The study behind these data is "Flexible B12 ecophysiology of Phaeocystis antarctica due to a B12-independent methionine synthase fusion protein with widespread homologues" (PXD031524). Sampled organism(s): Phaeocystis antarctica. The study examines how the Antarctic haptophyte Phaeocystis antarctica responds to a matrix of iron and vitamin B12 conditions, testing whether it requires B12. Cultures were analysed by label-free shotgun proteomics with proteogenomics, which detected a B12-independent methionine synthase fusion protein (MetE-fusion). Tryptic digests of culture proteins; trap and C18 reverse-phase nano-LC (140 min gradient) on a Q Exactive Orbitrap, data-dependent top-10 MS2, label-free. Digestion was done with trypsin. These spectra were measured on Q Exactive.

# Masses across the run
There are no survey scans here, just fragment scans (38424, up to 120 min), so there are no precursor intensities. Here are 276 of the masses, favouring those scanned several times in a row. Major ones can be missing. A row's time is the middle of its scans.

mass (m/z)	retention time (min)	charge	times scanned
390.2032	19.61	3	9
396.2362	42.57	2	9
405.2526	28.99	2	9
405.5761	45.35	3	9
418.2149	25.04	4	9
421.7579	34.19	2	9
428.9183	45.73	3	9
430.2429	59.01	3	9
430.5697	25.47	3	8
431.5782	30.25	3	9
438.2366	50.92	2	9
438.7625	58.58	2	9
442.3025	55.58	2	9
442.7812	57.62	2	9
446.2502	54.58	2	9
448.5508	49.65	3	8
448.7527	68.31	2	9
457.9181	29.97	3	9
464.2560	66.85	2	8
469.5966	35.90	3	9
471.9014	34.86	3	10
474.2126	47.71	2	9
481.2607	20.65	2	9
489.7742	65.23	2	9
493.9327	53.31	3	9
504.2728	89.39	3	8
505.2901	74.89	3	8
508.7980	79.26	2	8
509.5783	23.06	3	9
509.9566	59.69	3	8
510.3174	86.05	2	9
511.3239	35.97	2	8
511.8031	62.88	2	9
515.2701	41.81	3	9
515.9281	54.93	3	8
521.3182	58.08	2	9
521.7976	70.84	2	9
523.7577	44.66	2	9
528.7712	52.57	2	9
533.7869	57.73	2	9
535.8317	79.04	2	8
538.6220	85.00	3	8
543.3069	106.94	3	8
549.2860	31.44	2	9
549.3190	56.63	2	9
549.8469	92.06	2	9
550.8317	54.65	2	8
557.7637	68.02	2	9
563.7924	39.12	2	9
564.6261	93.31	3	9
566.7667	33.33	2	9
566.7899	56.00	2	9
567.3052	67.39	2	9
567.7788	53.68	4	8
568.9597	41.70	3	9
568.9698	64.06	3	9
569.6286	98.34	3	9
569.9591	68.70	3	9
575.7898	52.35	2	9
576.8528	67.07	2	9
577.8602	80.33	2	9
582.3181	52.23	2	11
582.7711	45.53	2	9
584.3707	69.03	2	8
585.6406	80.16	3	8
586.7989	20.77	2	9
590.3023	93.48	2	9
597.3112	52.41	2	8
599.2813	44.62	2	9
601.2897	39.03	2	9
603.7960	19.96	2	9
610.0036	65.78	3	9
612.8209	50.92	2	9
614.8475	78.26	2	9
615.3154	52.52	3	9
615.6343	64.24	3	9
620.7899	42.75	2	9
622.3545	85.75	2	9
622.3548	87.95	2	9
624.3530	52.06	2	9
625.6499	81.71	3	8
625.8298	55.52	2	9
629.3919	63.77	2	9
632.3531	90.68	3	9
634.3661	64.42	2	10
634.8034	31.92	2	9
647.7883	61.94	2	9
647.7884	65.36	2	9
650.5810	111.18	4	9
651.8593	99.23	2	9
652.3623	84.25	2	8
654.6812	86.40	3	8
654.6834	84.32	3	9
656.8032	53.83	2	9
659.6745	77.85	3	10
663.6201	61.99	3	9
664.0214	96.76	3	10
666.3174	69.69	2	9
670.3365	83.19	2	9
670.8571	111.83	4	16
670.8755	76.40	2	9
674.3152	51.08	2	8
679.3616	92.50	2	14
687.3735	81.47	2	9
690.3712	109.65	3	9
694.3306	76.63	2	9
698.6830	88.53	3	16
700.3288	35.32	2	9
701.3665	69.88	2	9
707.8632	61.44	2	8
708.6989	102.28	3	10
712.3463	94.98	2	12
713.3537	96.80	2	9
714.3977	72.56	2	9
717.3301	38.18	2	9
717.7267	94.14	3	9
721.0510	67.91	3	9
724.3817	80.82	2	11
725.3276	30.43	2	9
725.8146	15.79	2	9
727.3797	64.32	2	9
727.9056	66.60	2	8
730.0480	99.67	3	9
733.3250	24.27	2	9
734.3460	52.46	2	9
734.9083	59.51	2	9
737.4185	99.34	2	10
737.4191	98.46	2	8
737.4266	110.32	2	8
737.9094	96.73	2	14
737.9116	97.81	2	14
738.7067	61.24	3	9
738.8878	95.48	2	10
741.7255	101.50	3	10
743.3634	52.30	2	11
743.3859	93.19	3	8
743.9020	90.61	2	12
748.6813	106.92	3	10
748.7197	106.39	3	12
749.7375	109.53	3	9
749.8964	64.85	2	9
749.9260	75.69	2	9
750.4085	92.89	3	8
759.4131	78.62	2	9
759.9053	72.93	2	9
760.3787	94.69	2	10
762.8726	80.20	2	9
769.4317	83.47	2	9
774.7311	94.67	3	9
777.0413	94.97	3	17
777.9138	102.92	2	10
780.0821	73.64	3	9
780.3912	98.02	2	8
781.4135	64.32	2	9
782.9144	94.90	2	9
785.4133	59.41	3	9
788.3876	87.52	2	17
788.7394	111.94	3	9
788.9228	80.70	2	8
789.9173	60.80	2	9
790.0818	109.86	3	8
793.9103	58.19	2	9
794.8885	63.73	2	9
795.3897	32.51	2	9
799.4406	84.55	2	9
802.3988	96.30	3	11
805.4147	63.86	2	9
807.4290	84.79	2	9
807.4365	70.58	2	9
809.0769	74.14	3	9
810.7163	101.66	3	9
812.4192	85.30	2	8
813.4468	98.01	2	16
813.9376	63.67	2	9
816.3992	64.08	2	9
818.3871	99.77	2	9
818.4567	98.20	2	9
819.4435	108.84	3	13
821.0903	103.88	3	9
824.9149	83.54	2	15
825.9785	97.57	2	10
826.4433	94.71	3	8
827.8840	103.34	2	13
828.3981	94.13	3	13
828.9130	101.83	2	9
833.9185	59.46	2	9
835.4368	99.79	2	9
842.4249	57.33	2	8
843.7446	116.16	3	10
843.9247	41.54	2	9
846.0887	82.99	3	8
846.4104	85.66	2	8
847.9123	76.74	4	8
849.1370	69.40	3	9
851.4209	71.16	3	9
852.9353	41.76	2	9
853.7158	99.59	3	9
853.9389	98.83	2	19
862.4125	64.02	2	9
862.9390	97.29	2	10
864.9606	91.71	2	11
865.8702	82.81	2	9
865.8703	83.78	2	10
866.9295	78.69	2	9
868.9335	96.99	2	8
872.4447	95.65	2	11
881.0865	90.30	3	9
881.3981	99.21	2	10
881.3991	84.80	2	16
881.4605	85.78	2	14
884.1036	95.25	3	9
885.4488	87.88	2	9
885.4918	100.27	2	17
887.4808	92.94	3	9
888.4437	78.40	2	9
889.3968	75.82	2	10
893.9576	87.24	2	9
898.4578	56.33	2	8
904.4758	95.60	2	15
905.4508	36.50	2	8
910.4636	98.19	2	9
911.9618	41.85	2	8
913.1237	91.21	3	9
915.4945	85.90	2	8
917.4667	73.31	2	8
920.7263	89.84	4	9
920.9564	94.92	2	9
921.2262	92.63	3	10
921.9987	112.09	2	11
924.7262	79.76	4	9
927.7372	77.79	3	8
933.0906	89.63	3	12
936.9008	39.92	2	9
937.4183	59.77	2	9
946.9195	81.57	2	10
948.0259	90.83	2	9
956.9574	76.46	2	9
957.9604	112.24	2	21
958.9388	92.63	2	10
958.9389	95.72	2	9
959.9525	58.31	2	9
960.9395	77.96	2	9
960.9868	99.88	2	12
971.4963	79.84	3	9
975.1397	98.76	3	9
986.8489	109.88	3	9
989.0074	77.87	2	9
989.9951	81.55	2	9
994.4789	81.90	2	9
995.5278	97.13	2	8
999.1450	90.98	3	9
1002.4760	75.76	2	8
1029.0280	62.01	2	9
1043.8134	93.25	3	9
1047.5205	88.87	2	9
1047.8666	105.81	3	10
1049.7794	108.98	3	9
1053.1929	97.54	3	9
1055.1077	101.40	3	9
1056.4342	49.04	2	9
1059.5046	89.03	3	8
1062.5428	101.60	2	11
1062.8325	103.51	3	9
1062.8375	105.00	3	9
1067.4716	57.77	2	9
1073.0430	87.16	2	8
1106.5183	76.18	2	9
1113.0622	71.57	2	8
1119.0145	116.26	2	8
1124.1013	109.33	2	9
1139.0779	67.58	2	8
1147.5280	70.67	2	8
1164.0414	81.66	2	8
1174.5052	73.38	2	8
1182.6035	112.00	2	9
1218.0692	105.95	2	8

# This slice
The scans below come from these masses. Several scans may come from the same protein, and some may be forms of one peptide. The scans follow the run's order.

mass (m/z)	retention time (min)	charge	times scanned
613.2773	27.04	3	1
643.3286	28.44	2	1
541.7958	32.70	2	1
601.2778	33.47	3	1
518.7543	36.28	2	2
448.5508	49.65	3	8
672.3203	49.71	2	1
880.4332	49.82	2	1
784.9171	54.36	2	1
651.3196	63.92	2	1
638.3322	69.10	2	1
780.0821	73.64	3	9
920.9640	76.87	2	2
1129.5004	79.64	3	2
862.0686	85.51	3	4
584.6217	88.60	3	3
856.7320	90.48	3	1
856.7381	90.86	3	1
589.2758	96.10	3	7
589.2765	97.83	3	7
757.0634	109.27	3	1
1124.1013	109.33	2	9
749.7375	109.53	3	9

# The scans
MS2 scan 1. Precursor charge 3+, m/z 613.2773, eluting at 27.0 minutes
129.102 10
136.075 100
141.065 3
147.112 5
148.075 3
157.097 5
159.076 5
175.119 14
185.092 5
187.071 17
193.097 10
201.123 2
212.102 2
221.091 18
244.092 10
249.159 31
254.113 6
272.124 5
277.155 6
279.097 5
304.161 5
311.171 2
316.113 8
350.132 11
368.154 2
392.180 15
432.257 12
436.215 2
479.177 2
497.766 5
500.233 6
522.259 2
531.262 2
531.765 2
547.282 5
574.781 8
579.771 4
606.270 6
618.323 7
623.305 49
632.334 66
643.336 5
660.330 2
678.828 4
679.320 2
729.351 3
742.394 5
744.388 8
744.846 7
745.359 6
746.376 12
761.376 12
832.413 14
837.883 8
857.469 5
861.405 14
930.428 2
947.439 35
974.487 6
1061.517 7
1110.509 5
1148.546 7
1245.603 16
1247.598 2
Likeliest peptide: YGEGGEPSSLDQADKER
How sure: 99%
What each peak is:
136.075	imm Y
157.097	int. PS-CO
159.076	int. GE-CO
175.119	y1
185.092	int. PS
187.071	int. GE
193.097	a2
201.123	int. SL
221.091	b2
244.092	int. DQ
254.113	int. PSS-H2O
272.124	int. PSS
304.161	y2
350.132	b3
432.257	y3
500.233	int. PSSLD
522.259	y9-H2O++
531.262	y9++
531.765	y9++ 13C
547.282	y4
574.781	y10++
618.323	y5
623.305	y11++
678.828	y12-H2O++
679.320	y12-NH3++
729.351	y6-NH3
744.846	y14++
746.376	y6
837.883	y16++
861.405	y7
974.487	y8
1061.517	y9
1148.546	y10
1245.603	y11

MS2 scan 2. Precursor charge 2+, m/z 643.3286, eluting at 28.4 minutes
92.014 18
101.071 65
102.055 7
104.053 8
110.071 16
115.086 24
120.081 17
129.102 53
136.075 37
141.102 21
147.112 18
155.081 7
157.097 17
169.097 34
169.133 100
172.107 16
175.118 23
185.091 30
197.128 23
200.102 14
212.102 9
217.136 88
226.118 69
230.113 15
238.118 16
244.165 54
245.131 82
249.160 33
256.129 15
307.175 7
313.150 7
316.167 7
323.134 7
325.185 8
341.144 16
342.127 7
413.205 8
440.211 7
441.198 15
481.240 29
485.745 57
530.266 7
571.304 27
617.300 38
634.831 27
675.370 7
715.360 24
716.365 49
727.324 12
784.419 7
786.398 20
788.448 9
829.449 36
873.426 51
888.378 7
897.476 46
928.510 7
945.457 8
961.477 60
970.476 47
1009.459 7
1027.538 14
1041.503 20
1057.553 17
Likeliest peptide: LMAPSAGSPTEPK
How sure: 99%
What each peak is:
102.055	imm E
104.053	imm M
129.102	y1-H2O
147.112	y1
217.136	a2
238.118	int. APS-H2O
244.165	y2
245.131	b2
256.129	int. APS
313.150	int. PSAG
316.167	b3
485.745	y10++
571.304	y5
715.360	y7
786.398	y8
873.426	y9
970.476	y10
1041.503	y11
Apparently also in the isolation window: QTEVIVSGPGSGR [z=2] - y1 175.118, b2 230.113, y6 530.266, y7 617.300, y8 716.365, y9 829.449, y11 1057.553

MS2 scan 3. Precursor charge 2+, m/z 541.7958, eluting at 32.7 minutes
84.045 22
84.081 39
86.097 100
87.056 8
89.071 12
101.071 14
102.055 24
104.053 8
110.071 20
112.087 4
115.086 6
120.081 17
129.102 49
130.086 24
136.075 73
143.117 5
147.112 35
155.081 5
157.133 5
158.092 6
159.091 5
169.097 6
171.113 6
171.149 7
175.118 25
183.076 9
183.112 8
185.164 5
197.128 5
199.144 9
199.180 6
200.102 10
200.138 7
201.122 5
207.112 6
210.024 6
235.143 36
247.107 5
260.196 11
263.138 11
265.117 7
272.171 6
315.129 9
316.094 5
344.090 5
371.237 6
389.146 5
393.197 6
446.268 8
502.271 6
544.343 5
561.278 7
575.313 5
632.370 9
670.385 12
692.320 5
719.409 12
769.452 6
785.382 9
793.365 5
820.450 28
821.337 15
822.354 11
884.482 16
Likeliest peptide: VYTSSVTGLR
How sure: 99%
What each peak is:
86.097	imm L/I
112.087	imm R-NH3
136.075	imm Y
158.092	y1-NH3
175.118	y1
235.143	a2
263.138	b2
446.268	y4
632.370	y6
719.409	y7
820.450	y8

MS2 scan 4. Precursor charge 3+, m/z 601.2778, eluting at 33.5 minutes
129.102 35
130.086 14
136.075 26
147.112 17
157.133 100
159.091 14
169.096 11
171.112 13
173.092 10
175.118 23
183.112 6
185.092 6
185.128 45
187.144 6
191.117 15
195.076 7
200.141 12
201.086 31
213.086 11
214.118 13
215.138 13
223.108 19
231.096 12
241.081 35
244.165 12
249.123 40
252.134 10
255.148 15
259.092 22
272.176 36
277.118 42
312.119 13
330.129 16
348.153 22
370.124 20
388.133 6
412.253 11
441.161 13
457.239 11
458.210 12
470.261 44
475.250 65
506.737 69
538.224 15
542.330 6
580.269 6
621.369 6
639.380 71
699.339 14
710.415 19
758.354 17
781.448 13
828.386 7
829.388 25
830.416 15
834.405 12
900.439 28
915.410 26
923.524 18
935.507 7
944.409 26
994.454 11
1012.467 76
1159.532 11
Likeliest peptide: ALEEEAFPSESHPGSSK
How sure: 99%
What each peak is:
129.102	y1-H2O
130.086	y1-NH3
147.112	y1
157.133	a2
185.128	b2
312.119	int. EEA-H2O
330.129	int. EEA
370.124	int. EEE-H2O
388.133	int. EEE
457.239	y5-H2O
458.210	y9++
475.250	y5
506.737	y10++
538.224	int. PSESH
580.269	y11++
699.339	y7
828.386	y8
915.410	y9
994.454	y10-H2O
1012.467	y10
1159.532	y11
Apparently also in the isolation window: FEAAAAPPGQLK [z=2] - b2 277.118, b3 348.153, y5 542.330, y6 639.380, y7 710.415, y8 781.448, y10 923.524

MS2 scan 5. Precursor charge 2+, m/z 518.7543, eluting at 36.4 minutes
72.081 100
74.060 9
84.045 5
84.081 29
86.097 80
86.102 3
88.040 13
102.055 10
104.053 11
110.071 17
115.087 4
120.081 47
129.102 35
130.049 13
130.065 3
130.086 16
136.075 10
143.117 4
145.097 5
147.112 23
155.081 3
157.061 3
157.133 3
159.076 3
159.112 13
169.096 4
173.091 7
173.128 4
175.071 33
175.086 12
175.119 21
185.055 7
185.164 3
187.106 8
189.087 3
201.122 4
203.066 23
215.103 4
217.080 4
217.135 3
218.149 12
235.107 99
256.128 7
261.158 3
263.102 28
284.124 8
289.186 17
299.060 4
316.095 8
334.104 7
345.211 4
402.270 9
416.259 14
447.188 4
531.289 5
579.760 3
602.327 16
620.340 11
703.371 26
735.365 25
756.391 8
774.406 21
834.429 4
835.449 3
Likeliest peptide: DSVDSMIAAK
How sure: 99%
What each peak is:
72.081	imm V
84.081	imm K-NH3
86.097	imm L/I
88.040	a1
104.053	imm M
129.102	y1-H2O
130.086	y1-NH3
147.112	y1
159.112	int. SV-CO
169.096	int. SV-H2O
175.071	a2
185.055	b2-H2O
187.106	int. SV
201.122	y2-NH3
203.066	b2
215.103	int. VD
218.149	y2
284.124	b3-H2O
289.186	y3
316.095	int. DSM-H2O
334.104	int. DSM
402.270	y4
447.188	int. DSMI
602.327	y6-H2O
620.340	y6
735.365	y7
834.429	y8

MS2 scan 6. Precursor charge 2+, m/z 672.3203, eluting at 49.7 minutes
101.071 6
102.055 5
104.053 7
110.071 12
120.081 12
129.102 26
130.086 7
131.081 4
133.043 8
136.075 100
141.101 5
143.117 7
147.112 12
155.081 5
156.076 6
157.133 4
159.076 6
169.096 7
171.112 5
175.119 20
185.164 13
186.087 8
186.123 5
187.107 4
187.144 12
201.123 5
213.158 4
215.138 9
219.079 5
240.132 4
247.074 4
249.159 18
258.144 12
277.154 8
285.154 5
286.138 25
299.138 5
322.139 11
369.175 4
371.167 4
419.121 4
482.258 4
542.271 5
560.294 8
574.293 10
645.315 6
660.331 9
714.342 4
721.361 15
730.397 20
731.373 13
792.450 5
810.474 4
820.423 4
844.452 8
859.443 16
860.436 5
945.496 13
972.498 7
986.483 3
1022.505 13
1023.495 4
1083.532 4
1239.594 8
Likeliest peptide: TGYYEGLTFHR
How sure: 99%
What each peak is:
102.055	imm E
110.071	imm H
120.081	imm F
131.081	a2
136.075	imm Y
159.076	b2
175.119	y1
322.139	b3
560.294	y4
730.397	y6
859.443	y7
1022.505	y8

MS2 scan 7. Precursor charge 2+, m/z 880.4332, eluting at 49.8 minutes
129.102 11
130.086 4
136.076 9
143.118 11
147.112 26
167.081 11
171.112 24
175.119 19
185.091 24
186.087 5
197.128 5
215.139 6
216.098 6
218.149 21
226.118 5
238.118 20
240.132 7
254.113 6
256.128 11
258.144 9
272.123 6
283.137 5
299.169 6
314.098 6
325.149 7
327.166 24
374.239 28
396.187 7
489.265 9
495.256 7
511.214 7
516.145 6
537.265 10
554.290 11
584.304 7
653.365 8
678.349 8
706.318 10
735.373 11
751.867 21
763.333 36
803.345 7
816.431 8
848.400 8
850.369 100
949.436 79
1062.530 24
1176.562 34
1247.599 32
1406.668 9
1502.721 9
Likeliest peptide: GLSPSAANLVSGGC[Carbamidomethyl]DGVAK
How sure: 99%
What each peak is:
129.102	y1-H2O
130.086	y1-NH3
143.118	a2
147.112	y1
167.081	int. SP-H2O
171.112	b2
185.091	int. SP
186.087	int. AN
218.149	y2
238.118	int. PSA-H2O
240.132	b3-H2O
254.113	int. SPS-H2O
256.128	int. PSA
258.144	b3
272.123	int. SPS
299.169	int. ANL
327.166	int. PSAA
374.239	y4
489.265	y5
495.256	b6-H2O
554.290	int. PSAANL
584.304	b7
706.318	y7
751.867	y16++
763.333	y8
850.369	y9
949.436	y10
1062.530	y11
1176.562	y12
1247.599	y13
1502.721	y16

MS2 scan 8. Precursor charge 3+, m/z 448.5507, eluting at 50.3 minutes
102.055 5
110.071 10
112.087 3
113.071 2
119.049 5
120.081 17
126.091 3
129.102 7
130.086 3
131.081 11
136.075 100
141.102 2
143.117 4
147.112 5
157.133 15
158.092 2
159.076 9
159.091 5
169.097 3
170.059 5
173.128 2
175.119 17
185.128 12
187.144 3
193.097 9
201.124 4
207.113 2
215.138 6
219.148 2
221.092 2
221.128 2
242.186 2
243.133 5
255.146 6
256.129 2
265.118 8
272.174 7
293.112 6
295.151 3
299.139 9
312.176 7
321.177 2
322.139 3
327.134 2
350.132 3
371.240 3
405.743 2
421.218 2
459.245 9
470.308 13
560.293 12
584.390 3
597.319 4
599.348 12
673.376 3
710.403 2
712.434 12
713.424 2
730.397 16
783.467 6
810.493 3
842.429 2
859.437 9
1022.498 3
Same neutral mass as scan 6, in a different charge state. Shared peaks include scan 6's b2, b3, y1, y4, y6, y7 and y8.
Likeliest peptide: TGYYEGLTFHR
How sure: 99%
What each peak is:
102.055	imm E
110.071	imm H
112.087	imm R-NH3
120.081	imm F
131.081	a2
136.075	imm Y
158.092	y1-NH3
159.076	b2
175.119	y1
187.144	int. LT-CO
193.097	int. GY-CO
215.138	int. LT
221.092	int. GY
265.118	int. YE-CO
293.112	int. YE
295.151	y2-NH3
299.139	int. YY-CO
312.176	y2
322.139	b3
327.134	int. YY
350.132	int. YEG
421.218	y7-H2O++
459.245	y3
560.293	y4
673.376	y5
730.397	y6
859.437	y7
1022.498	y8

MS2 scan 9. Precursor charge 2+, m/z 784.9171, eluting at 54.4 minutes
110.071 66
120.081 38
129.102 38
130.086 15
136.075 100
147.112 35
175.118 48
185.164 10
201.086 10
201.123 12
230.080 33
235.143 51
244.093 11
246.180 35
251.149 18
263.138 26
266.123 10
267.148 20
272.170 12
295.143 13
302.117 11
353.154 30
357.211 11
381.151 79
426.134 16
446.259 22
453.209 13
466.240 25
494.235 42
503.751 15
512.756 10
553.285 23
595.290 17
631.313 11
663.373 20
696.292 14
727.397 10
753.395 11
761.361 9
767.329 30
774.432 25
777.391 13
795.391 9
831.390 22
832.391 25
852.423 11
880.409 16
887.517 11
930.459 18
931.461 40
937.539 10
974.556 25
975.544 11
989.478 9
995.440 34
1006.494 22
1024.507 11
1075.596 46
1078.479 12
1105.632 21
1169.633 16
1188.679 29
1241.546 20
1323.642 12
Likeliest peptide: DGAHLTSLGATVAEVK
How sure: 99%
What each peak is:
110.071	imm H
129.102	y1-H2O
130.086	y1-NH3
147.112	y1
201.086	int. AE
201.123	int. SL
244.093	b3
246.180	y2
251.149	int. HL
266.123	int. GAH
353.154	a4
357.211	y3-H2O
381.151	b4
446.259	y4
466.240	a5
494.235	b5
503.751	b11-H2O++
512.756	b11++
553.285	b12-H2O++
595.290	b6
663.373	y13++
727.397	y15++
774.432	y8
777.391	b8-H2O
795.391	b8
852.423	b9
887.517	y9
974.556	y10
1006.494	b11-H2O
1024.507	b11
1075.596	y11
1188.679	y12
1323.642	b14

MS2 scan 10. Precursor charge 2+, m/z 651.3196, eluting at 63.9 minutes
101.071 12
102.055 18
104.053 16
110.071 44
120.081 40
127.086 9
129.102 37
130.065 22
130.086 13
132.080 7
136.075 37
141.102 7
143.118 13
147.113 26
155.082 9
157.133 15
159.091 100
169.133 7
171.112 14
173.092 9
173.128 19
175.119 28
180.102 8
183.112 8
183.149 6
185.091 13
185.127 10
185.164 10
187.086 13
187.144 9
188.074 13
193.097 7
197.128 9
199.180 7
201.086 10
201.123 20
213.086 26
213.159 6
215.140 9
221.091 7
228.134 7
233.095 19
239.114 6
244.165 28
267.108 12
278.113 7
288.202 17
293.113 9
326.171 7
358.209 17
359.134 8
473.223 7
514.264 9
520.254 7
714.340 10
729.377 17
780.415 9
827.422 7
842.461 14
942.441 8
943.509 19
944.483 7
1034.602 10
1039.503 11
Likeliest peptide: DGWTIEEINPK
How sure: 99%
What each peak is:
102.055	imm E
129.102	y1-H2O
130.086	y1-NH3
147.113	y1
159.091	imm W
244.165	y2
358.209	y3
359.134	b3
473.223	int. TIEE
729.377	y6
842.461	y7
943.509	y8

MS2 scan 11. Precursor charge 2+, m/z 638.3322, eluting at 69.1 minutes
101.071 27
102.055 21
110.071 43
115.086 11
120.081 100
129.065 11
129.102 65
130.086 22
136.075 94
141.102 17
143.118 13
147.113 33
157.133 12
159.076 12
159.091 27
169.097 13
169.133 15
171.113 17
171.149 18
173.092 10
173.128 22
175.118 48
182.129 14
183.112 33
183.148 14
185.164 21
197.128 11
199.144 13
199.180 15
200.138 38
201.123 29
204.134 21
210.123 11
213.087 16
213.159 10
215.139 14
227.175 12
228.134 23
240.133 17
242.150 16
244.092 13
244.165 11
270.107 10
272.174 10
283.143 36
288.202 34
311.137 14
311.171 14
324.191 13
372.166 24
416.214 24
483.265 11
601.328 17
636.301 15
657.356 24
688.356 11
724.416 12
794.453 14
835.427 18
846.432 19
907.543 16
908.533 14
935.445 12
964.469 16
Likeliest peptide: QVLGLDFSPDGK
How sure: 90%
What each peak is:
101.071	a1
120.081	imm F
129.102	y1-H2O
130.086	y1-NH3
147.113	y1
200.138	a2
204.134	y2
210.123	b2-H2O
228.134	b2
270.107	int. PDG
324.191	b3-NH3
416.214	y4
935.445	y9

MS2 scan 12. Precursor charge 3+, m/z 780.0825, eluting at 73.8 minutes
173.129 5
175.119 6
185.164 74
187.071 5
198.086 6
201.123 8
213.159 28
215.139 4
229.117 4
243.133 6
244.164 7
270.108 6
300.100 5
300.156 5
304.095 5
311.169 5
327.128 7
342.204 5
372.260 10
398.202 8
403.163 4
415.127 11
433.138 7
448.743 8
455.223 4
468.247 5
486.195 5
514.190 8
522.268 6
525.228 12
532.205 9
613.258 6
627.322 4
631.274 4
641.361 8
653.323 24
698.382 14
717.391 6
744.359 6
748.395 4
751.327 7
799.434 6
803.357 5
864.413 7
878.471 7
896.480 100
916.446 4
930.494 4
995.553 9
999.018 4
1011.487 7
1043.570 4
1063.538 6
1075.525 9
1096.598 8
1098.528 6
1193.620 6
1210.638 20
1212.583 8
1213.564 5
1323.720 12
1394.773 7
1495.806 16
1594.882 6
Likeliest peptide: VIEGMDVVTAINTVPTGPGDKPK
How sure: 99%
What each peak is:
173.129	int. VT-CO
185.164	a2
187.071	int. EG
201.123	int. VT
213.159	b2
215.139	int. IE-CO
243.133	int. IE
244.164	y2
270.108	int. PGD
300.156	int. IEG
304.095	int. GMD
327.128	int. GPGD
342.204	b3
372.260	y3
398.202	int. PGDK
403.163	int. GMDV
433.138	int. EGMD
448.743	y9++
525.228	int. PTGPGD
641.361	y6
698.382	y7
744.359	b7
799.434	y8
878.471	y9-H2O
896.480	y9
995.553	y10
999.018	y20++
1063.538	y21++
1096.598	y11
1193.620	y12-NH3
1210.638	y12
1323.720	y13
1394.773	y14
1495.806	y15
1594.882	y16

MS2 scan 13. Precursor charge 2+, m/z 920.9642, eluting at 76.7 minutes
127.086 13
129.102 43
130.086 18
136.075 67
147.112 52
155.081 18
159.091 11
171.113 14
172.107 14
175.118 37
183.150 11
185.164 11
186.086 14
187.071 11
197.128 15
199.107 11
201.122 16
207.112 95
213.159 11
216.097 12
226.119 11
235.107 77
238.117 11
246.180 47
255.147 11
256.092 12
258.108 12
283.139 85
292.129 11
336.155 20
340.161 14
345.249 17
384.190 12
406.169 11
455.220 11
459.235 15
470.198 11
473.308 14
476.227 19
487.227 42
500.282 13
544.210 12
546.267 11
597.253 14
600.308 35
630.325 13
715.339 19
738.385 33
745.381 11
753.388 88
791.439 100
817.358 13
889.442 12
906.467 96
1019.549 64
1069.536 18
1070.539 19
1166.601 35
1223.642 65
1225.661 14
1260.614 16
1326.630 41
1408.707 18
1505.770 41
Likeliest peptide: AYTPGQGFIDGGGFQVVK
How sure: 99%
What each peak is:
127.086	int. PG-CO
129.102	y1-H2O
130.086	y1-NH3
136.075	imm Y
147.112	y1
155.081	int. PG
171.113	int. TP-CO
186.086	int. GQ
199.107	int. TP
207.112	a2
235.107	b2
246.180	y2
283.139	int. PGQ
336.155	b3
340.161	int. PGQG
345.249	y3
384.190	int. TPGQ
473.308	y4
487.227	int. PGQGF
600.308	int. PGQGFI
753.388	y15++
791.439	y8
889.442	y9-NH3
906.467	y9
1019.549	y10
1223.642	y12
1408.707	y14
1505.770	y15

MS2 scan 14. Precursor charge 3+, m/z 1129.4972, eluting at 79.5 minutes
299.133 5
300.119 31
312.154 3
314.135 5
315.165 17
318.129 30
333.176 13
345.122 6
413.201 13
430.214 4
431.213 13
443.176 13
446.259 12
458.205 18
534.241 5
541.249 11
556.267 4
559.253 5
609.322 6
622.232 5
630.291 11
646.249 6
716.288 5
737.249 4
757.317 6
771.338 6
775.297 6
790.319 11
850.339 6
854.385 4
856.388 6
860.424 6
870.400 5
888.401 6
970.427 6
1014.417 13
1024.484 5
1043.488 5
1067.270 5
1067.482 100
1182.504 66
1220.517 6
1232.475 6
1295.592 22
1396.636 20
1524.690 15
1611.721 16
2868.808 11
Likeliest peptide: TDTLPSC[Carbamidomethyl]ITAC[Carbamidomethyl]PTDELSGATIDPNSC[Carbamidomethyl]YIEGK
How sure: 90%
What each peak is:
299.133	int. PNS
300.119	b3-H2O
314.135	int. PTD
315.165	y3-H2O
318.129	b3
333.176	y3
345.122	int. PSC[Carbamidomethyl]
413.201	b4-H2O
431.213	b4
443.176	int. PTDE
446.259	y4
458.205	int. LPSC[Carbamidomethyl]
534.241	y9++
559.253	int. PSC[Carbamidomethyl]IT
609.322	y5
630.291	int. PSC[Carbamidomethyl]ITA
757.317	b7-H2O
854.385	y16-NH3++
856.388	y7
870.400	b8-H2O
888.401	b8
970.427	y8
1067.482	y9
1182.504	y10
1220.517	b11
1295.592	y11
1396.636	y12
1524.690	y14
1611.721	y15

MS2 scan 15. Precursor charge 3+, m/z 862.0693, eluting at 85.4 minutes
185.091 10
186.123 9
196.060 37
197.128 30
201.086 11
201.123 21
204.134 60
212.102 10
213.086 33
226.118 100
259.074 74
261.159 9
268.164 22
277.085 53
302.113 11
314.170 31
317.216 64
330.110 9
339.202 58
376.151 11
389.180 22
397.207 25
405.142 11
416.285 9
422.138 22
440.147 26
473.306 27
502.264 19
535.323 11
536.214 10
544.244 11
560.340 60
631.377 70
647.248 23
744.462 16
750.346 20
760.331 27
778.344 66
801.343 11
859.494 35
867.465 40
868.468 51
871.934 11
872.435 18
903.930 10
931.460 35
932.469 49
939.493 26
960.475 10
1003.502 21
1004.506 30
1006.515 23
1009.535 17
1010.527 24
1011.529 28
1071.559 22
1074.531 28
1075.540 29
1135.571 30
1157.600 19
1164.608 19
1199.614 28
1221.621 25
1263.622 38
Likeliest peptide: EM[Oxidation]YPQLPVAEMGAEM[Dioxidation]DIASGVLGK
How sure: 65%
Alternative assignments: EM[Oxidation]YPQLPVAEM[Dioxidation]GAEMDIASGVLGK, probability 25%; something else, probability 10%
Positional isomers that this scan does not fully resolve.
What each peak is for the first candidate:
186.123	y2-H2O
204.134	y2
213.086	b2-CH4SO
259.074	b2-H2O
268.164	int. PVA
277.085	b2
317.216	y3
339.202	int. PQL
376.151	b3-CH4SO
389.180	int. YPQ
397.207	int. PVAE
416.285	y4
422.138	b3-H2O
440.147	b3
473.306	y5
502.264	int. YPQL
535.323	int. PQLPV
536.214	int. M[Oxidation]YPQ
560.340	y6
631.377	y7
647.248	b5-H2O
744.462	y8
750.346	a6
760.331	b6-H2O
778.344	b6
859.494	y9
903.930	y18++
960.475	y19++
1004.506	y10-H2O

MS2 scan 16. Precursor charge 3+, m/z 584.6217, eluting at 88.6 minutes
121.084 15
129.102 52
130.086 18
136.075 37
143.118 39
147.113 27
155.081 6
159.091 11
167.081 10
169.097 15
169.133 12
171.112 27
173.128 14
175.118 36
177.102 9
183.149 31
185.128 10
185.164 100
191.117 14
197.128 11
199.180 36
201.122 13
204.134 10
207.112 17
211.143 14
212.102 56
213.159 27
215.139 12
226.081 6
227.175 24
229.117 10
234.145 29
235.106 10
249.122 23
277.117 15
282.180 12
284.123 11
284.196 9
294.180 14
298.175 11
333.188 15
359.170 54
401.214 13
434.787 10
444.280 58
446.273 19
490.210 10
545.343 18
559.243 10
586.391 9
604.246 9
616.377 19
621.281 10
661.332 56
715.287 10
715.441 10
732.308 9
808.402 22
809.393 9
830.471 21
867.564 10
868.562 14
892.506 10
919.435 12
Likeliest peptide: VIPNFMNQFGC[Carbamidomethyl]PLSK
How sure: 90%
What each peak is:
129.102	y1-H2O
130.086	y1-NH3
147.113	y1
185.164	a2
213.159	b2
234.145	y2
298.175	int. PLS
359.170	int. PNF
444.280	y4
490.210	int. PNFM
661.332	y6
732.308	int. PNFMNQ
808.402	y7
919.435	y8-NH3

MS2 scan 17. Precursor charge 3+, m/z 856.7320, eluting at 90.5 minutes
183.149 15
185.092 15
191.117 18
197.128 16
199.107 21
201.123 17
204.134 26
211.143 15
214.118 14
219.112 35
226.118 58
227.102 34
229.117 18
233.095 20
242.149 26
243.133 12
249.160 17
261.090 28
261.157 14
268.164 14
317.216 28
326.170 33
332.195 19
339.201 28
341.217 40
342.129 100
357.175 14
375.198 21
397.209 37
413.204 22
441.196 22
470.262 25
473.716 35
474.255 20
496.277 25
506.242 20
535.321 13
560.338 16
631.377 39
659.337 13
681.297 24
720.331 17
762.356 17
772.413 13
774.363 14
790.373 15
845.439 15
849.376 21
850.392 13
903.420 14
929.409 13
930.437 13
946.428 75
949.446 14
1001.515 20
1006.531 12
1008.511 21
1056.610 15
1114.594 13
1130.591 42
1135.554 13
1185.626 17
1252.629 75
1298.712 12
Likeliest peptide: EMYPQLPVAEM[Oxidation]GAEM[Oxidation]DIASGVLGK
How sure: 90%
What each peak is:
204.134	y2
233.095	a2
261.090	b2
317.216	y3
560.338	y6
631.377	y7
762.356	b6
1006.531	y10
1135.554	y11

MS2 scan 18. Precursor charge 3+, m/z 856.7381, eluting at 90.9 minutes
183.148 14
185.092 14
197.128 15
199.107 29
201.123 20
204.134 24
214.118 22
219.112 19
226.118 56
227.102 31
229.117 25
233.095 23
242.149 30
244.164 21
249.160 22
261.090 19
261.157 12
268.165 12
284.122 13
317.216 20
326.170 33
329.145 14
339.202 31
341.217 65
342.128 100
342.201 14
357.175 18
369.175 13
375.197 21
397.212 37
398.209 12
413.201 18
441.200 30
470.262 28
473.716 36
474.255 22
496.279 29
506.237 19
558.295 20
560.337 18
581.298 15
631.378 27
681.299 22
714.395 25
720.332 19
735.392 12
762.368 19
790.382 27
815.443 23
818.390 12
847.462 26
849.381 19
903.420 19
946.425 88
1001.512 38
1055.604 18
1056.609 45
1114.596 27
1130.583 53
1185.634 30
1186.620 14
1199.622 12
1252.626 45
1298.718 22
Same precursor as scan 17 and at about the same time. Recurring here: scan 17's b2, y2, y3, y6 and y7.
Likeliest peptide: EMYPQLPVAEM[Oxidation]GAEM[Oxidation]DIASGVLGK
How sure: 55%
Alternative assignments: something else, probability 45%
What each peak is:
204.134	y2
233.095	a2
261.090	b2
317.216	y3
560.337	y6
631.378	y7
1199.622	y13-CH4SO
Apparently also in the isolation window: IDIQLPADYPFVPPK [z=2] - b2 229.117, y2 244.164, y3 341.217, b3 342.201, b4 470.262, y10 1130.583

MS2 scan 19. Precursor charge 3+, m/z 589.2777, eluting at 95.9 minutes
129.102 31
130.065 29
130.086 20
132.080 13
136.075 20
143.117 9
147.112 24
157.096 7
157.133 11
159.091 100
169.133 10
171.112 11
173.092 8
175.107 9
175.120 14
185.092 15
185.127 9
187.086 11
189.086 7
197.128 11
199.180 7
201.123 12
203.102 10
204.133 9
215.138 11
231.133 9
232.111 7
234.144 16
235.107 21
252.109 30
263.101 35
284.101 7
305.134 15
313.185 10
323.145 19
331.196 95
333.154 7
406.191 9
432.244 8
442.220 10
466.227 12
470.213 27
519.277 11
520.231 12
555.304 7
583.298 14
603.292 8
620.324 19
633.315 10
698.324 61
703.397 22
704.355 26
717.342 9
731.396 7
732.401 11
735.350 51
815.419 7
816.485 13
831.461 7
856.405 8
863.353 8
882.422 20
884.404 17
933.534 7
Likeliest peptide: HNAFLDWFDTSTPSK
How sure: 99%
What each peak is:
129.102	y1-H2O
130.086	y1-NH3
147.112	y1
157.096	y3-H2O++
159.091	imm W
185.092	int. PS
189.086	int. TS
234.144	y2
235.107	int. FD-CO
252.109	b2
263.101	int. FD
305.134	b3-H2O
313.185	y3-H2O
323.145	b3
331.196	y3
333.154	int. NAF
432.244	y4
442.220	a4
470.213	b4
519.277	y5
555.304	a5
583.298	b5
603.292	y6-NH3
620.324	y6
698.324	b6
717.342	y7-H2O
735.350	y7
856.405	a7
882.422	y8
884.404	b7

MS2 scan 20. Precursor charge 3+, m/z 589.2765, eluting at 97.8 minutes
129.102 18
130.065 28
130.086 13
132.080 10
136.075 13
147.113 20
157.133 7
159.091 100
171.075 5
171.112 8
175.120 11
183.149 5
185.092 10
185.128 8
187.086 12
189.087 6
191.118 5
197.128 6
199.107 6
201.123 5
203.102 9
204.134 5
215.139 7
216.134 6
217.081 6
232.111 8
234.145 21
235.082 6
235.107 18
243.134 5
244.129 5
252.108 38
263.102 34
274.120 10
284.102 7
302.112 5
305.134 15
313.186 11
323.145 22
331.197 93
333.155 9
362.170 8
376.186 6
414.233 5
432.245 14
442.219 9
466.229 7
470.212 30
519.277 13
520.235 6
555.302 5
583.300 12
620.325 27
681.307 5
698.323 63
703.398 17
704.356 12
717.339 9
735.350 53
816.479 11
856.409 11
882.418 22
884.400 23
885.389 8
Same precursor as scan 19, but 2 min later. The peaks in common include scan 19's y1, y2, y3, y4, y5, y6, y7 and y8.
Likeliest peptide: HNAFLDWFDTSTPSK
How sure: 99%
What each peak is:
129.102	y1-H2O
130.086	y1-NH3
147.113	y1
159.091	imm W
171.075	int. TS-H2O
171.112	int. TP-CO
185.092	int. PS
189.087	int. TS
199.107	int. TP
216.134	y2-H2O
217.081	int. DT
234.145	y2
235.082	b2-NH3
235.107	int. FD-CO
252.108	b2
263.102	int. FD
274.120	int. DW-CO
302.112	int. DW
305.134	b3-H2O
313.186	y3-H2O
323.145	b3
331.197	y3
333.155	int. NAF
376.186	int. FLD
414.233	y4-H2O
432.245	y4
442.219	a4
470.212	b4
519.277	y5
555.302	a5
583.300	b5
620.325	y6
698.323	b6
717.339	y7-H2O
735.350	y7
856.409	a7
882.418	y8
884.400	b7

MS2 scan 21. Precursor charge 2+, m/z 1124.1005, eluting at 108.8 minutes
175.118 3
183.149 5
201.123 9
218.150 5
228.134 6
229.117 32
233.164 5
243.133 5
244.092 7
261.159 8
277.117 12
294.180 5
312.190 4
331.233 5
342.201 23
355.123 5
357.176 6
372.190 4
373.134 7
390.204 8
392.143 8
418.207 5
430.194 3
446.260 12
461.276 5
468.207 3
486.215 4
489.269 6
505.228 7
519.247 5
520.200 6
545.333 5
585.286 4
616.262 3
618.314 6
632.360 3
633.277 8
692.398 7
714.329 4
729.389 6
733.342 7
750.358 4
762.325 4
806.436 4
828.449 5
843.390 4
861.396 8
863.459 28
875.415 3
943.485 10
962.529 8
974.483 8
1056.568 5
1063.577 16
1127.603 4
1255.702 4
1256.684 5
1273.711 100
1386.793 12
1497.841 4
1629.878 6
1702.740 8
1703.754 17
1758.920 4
Likeliest peptide: VELFEDQLPITVGNFVDLAK
How sure: 99%
What each peak is:
201.123	a2
218.150	y2
229.117	b2
233.164	int. LF-CO
243.133	int. EL
244.092	int. DQ
261.159	int. LF
277.117	int. FE
294.180	int. PIT-H2O
312.190	int. PIT
331.233	y3
342.201	b3
355.123	int. EDQ-H2O
357.176	int. DQL
372.190	int. TVGN
373.134	int. EDQ
390.204	int. ELF
392.143	int. FED
418.207	int. VGNF
446.260	y4
461.276	a4
486.215	int. EDQL
489.269	b4
505.228	int. LFED
519.247	int. ELFE
520.200	int. FEDQ
545.333	y5
618.314	b5
692.398	y6
733.342	b6
806.436	y7
843.390	b7-H2O
861.396	b7
863.459	y8
962.529	y9
974.483	b8
1063.577	y10
1255.702	y12-H2O
1256.684	y12-NH3
1273.711	y12
1386.793	y13
1497.841	y14-NH3
1629.878	y15
1758.920	y16

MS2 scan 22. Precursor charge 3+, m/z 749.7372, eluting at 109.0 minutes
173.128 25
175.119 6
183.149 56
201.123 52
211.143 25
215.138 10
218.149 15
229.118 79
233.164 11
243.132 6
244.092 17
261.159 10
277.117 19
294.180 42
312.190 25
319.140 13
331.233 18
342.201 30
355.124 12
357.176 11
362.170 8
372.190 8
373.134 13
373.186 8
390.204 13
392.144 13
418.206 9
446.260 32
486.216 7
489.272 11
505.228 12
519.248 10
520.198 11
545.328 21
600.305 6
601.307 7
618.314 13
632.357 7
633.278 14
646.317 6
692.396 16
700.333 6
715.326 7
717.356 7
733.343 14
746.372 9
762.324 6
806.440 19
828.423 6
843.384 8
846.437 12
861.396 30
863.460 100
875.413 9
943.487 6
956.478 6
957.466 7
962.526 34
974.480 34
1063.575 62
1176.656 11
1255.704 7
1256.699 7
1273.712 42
Same neutral mass as scan 21, in a different charge state and at about the same time. Shared peaks include that scan's y4, y5, y6, y7, y8, y9, y10 and y12.
Likeliest peptide: VELFEDQLPITVGNFVDLAK
How sure: 99%
What each peak is:
183.149	int. LP-CO
201.123	a2
211.143	int. LP
215.138	int. IT
218.149	y2
229.118	b2
233.164	int. LF-CO
243.132	int. EL
244.092	int. DQ
261.159	int. LF
277.117	int. FE
294.180	int. PIT-H2O
312.190	int. PIT
319.140	int. GNF
331.233	y3
342.201	b3
355.124	int. EDQ-H2O
357.176	int. DQL
362.170	int. FVD
372.190	int. ELF-H2O
373.134	int. EDQ
390.204	int. ELF
392.144	int. FED
418.206	int. VGNF
446.260	y4
486.216	int. EDQL
489.272	b4
505.228	int. LFED
545.328	y5
600.305	b5-H2O
618.314	b5
692.396	y6
715.326	b6-H2O
733.343	b6
806.440	y7
843.384	b7-H2O
846.437	y8-NH3
861.396	b7
863.460	y8
956.478	b8-H2O
962.526	y9
974.480	b8
1063.575	y10
1176.656	y11
1255.704	y12-H2O
1256.699	y12-H2O 13C
1273.712	y12

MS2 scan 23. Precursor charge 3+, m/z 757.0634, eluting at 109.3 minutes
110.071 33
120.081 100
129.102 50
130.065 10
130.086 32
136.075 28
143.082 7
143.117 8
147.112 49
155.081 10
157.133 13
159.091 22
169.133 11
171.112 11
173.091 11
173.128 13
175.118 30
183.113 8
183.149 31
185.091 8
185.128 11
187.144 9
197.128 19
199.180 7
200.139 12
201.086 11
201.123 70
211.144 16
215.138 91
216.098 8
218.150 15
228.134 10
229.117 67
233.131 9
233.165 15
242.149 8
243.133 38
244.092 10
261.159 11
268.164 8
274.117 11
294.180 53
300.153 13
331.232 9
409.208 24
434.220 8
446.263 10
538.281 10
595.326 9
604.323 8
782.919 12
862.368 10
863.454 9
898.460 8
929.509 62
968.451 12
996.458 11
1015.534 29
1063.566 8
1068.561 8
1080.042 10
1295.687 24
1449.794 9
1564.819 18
Likeliest peptide: VELFEDQLPITVGNFVDLAK with a sodium ion in place of a proton (+21.982 Da) (unlocalised)
How sure: 40%
Alternative assignments: something else, probability 60%
What each peak is:
120.081	imm F
129.102	y1-H2O
130.086	y1-NH3
147.112	y1
200.139	y2-H2O
201.123	a2
218.150	y2
229.117	b2
300.153	int. DLA
331.232	y3
446.263	y4
863.454	y8
996.458	b8
1063.566	y10

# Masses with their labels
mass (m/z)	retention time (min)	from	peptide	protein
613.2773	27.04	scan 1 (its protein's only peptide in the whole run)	YGEGGEPSSLDQADKER	Uncharacterized protein (A0A7S0HRP1) (rests on one peptide)
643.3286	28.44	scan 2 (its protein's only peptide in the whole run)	LMAPSAGSPTEPK	J domain-containing protein (A0A7S0EWR3) (rests on one peptide)
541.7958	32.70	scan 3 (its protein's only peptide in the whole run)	VYTSSVTGLR	Peptidase M16 N-terminal domain-containing protein (A0A7S0HT64) (rests on one peptide)
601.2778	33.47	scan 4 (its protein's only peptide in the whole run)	ALEEEAFPSESHPGSSK	Sodium/hydrogen exchanger (A0A7S0NFQ9) (rests on one peptide)
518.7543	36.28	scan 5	DSVDSMIAAK	NAD-dependent epimerase/dehydratase domain-containing protein (A0A7S0NBW1)
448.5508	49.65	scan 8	TGYYEGLTFHR	Peptidyl-prolyl cis-trans isomerase (A0A6T7TC19)
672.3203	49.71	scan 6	TGYYEGLTFHR	Peptidyl-prolyl cis-trans isomerase (A0A6T7TC19)
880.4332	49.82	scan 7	GLSPSAANLVSGGC[Carbamidomethyl]DGVAK	Pre-mRNA processing factor 4 (PRP4)-like domain-containing protein (A0A7S0HHR4)
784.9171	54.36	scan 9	DGAHLTSLGATVAEVK	NAD-dependent epimerase/dehydratase domain-containing protein (A0A7S0NBW1)
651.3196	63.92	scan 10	DGWTIEEINPK	Uncharacterized protein (A0A7S0E7L3)
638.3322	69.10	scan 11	QVLGLDFSPDGK	Pre-mRNA processing factor 4 (PRP4)-like domain-containing protein (A0A7S0HHR4)
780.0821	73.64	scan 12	VIEGMDVVTAINTVPTGPGDKPK	Peptidyl-prolyl cis-trans isomerase (A0A6T7TC19)
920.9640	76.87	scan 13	AYTPGQGFIDGGGFQVVK	Uncharacterized protein (A0A7S0E7L3)
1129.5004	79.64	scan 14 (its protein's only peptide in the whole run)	TDTLPSC[Carbamidomethyl]ITAC[Carbamidomethyl]PTDELSGATIDPNSC[Carbamidomethyl]YIEGK	Uncharacterized protein (A0A7S0EJ21) (rests on one peptide)
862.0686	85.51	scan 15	EM[Oxidation]YPQLPVAEMGAEM[Dioxidation]DIASGVLGK (site uncertain)	NAD-dependent epimerase/dehydratase domain-containing protein (A0A7S0NBW1)
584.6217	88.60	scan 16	VIPNFMNQFGC[Carbamidomethyl]PLSK	Peptidyl-prolyl cis-trans isomerase (A0A6T7TC19)
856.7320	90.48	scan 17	EMYPQLPVAEM[Oxidation]GAEM[Oxidation]DIASGVLGK	NAD-dependent epimerase/dehydratase domain-containing protein (A0A7S0NBW1)
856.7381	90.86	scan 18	EMYPQLPVAEM[Oxidation]GAEM[Oxidation]DIASGVLGK (uncertain)	NAD-dependent epimerase/dehydratase domain-containing protein (A0A7S0NBW1), if the peptide is right
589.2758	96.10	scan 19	HNAFLDWFDTSTPSK	Peptidyl-prolyl cis-trans isomerase (A0A6T7TC19)
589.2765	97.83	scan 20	HNAFLDWFDTSTPSK	Peptidyl-prolyl cis-trans isomerase (A0A6T7TC19)
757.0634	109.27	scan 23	VELFEDQLPITVGNFVDLAK plus a sodium ion in place of a proton (+21.982 Da), site not determined (only a guess)	Peptidyl-prolyl cis-trans isomerase (A0A6T7TC19), if the peptide is right
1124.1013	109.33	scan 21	VELFEDQLPITVGNFVDLAK	Peptidyl-prolyl cis-trans isomerase (A0A6T7TC19)
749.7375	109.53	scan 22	VELFEDQLPITVGNFVDLAK	Peptidyl-prolyl cis-trans isomerase (A0A6T7TC19)

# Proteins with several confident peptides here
- Scans 5, 9, 15 and 17: 3 peptides of NAD-dependent epimerase/dehydratase domain-containing protein (PANT1444_LOCUS17555, A0A7S0NBW1). These scans cover residues 37-52, 269-292 and 317-326 of its 332 residues. Scan 18 may belong here too.
- Scans 6, 8, 12, 16, 19, 20, 21 and 22: 5 peptides of Peptidyl-prolyl cis-trans isomerase (PANT1444_LOCUS16962, A0A6T7TC19). These scans cover residues 49-94, 164-178 and 185-207 of its 218 residues. Scan 23 may belong here too.
- Scans 7 and 11: 2 peptides of Pre-mRNA processing factor 4 (PRP4)-like domain-containing protein (PANT1444_LOCUS7711, A0A7S0HHR4). These scans cover residues 302-320 and 423-434 of its 535 residues.
- Scans 10 and 13: 2 peptides of Uncharacterized protein (PANT1444_LOCUS4570, A0A7S0E7L3). These scans cover residues 159-176 and 236-246 of its 286 residues.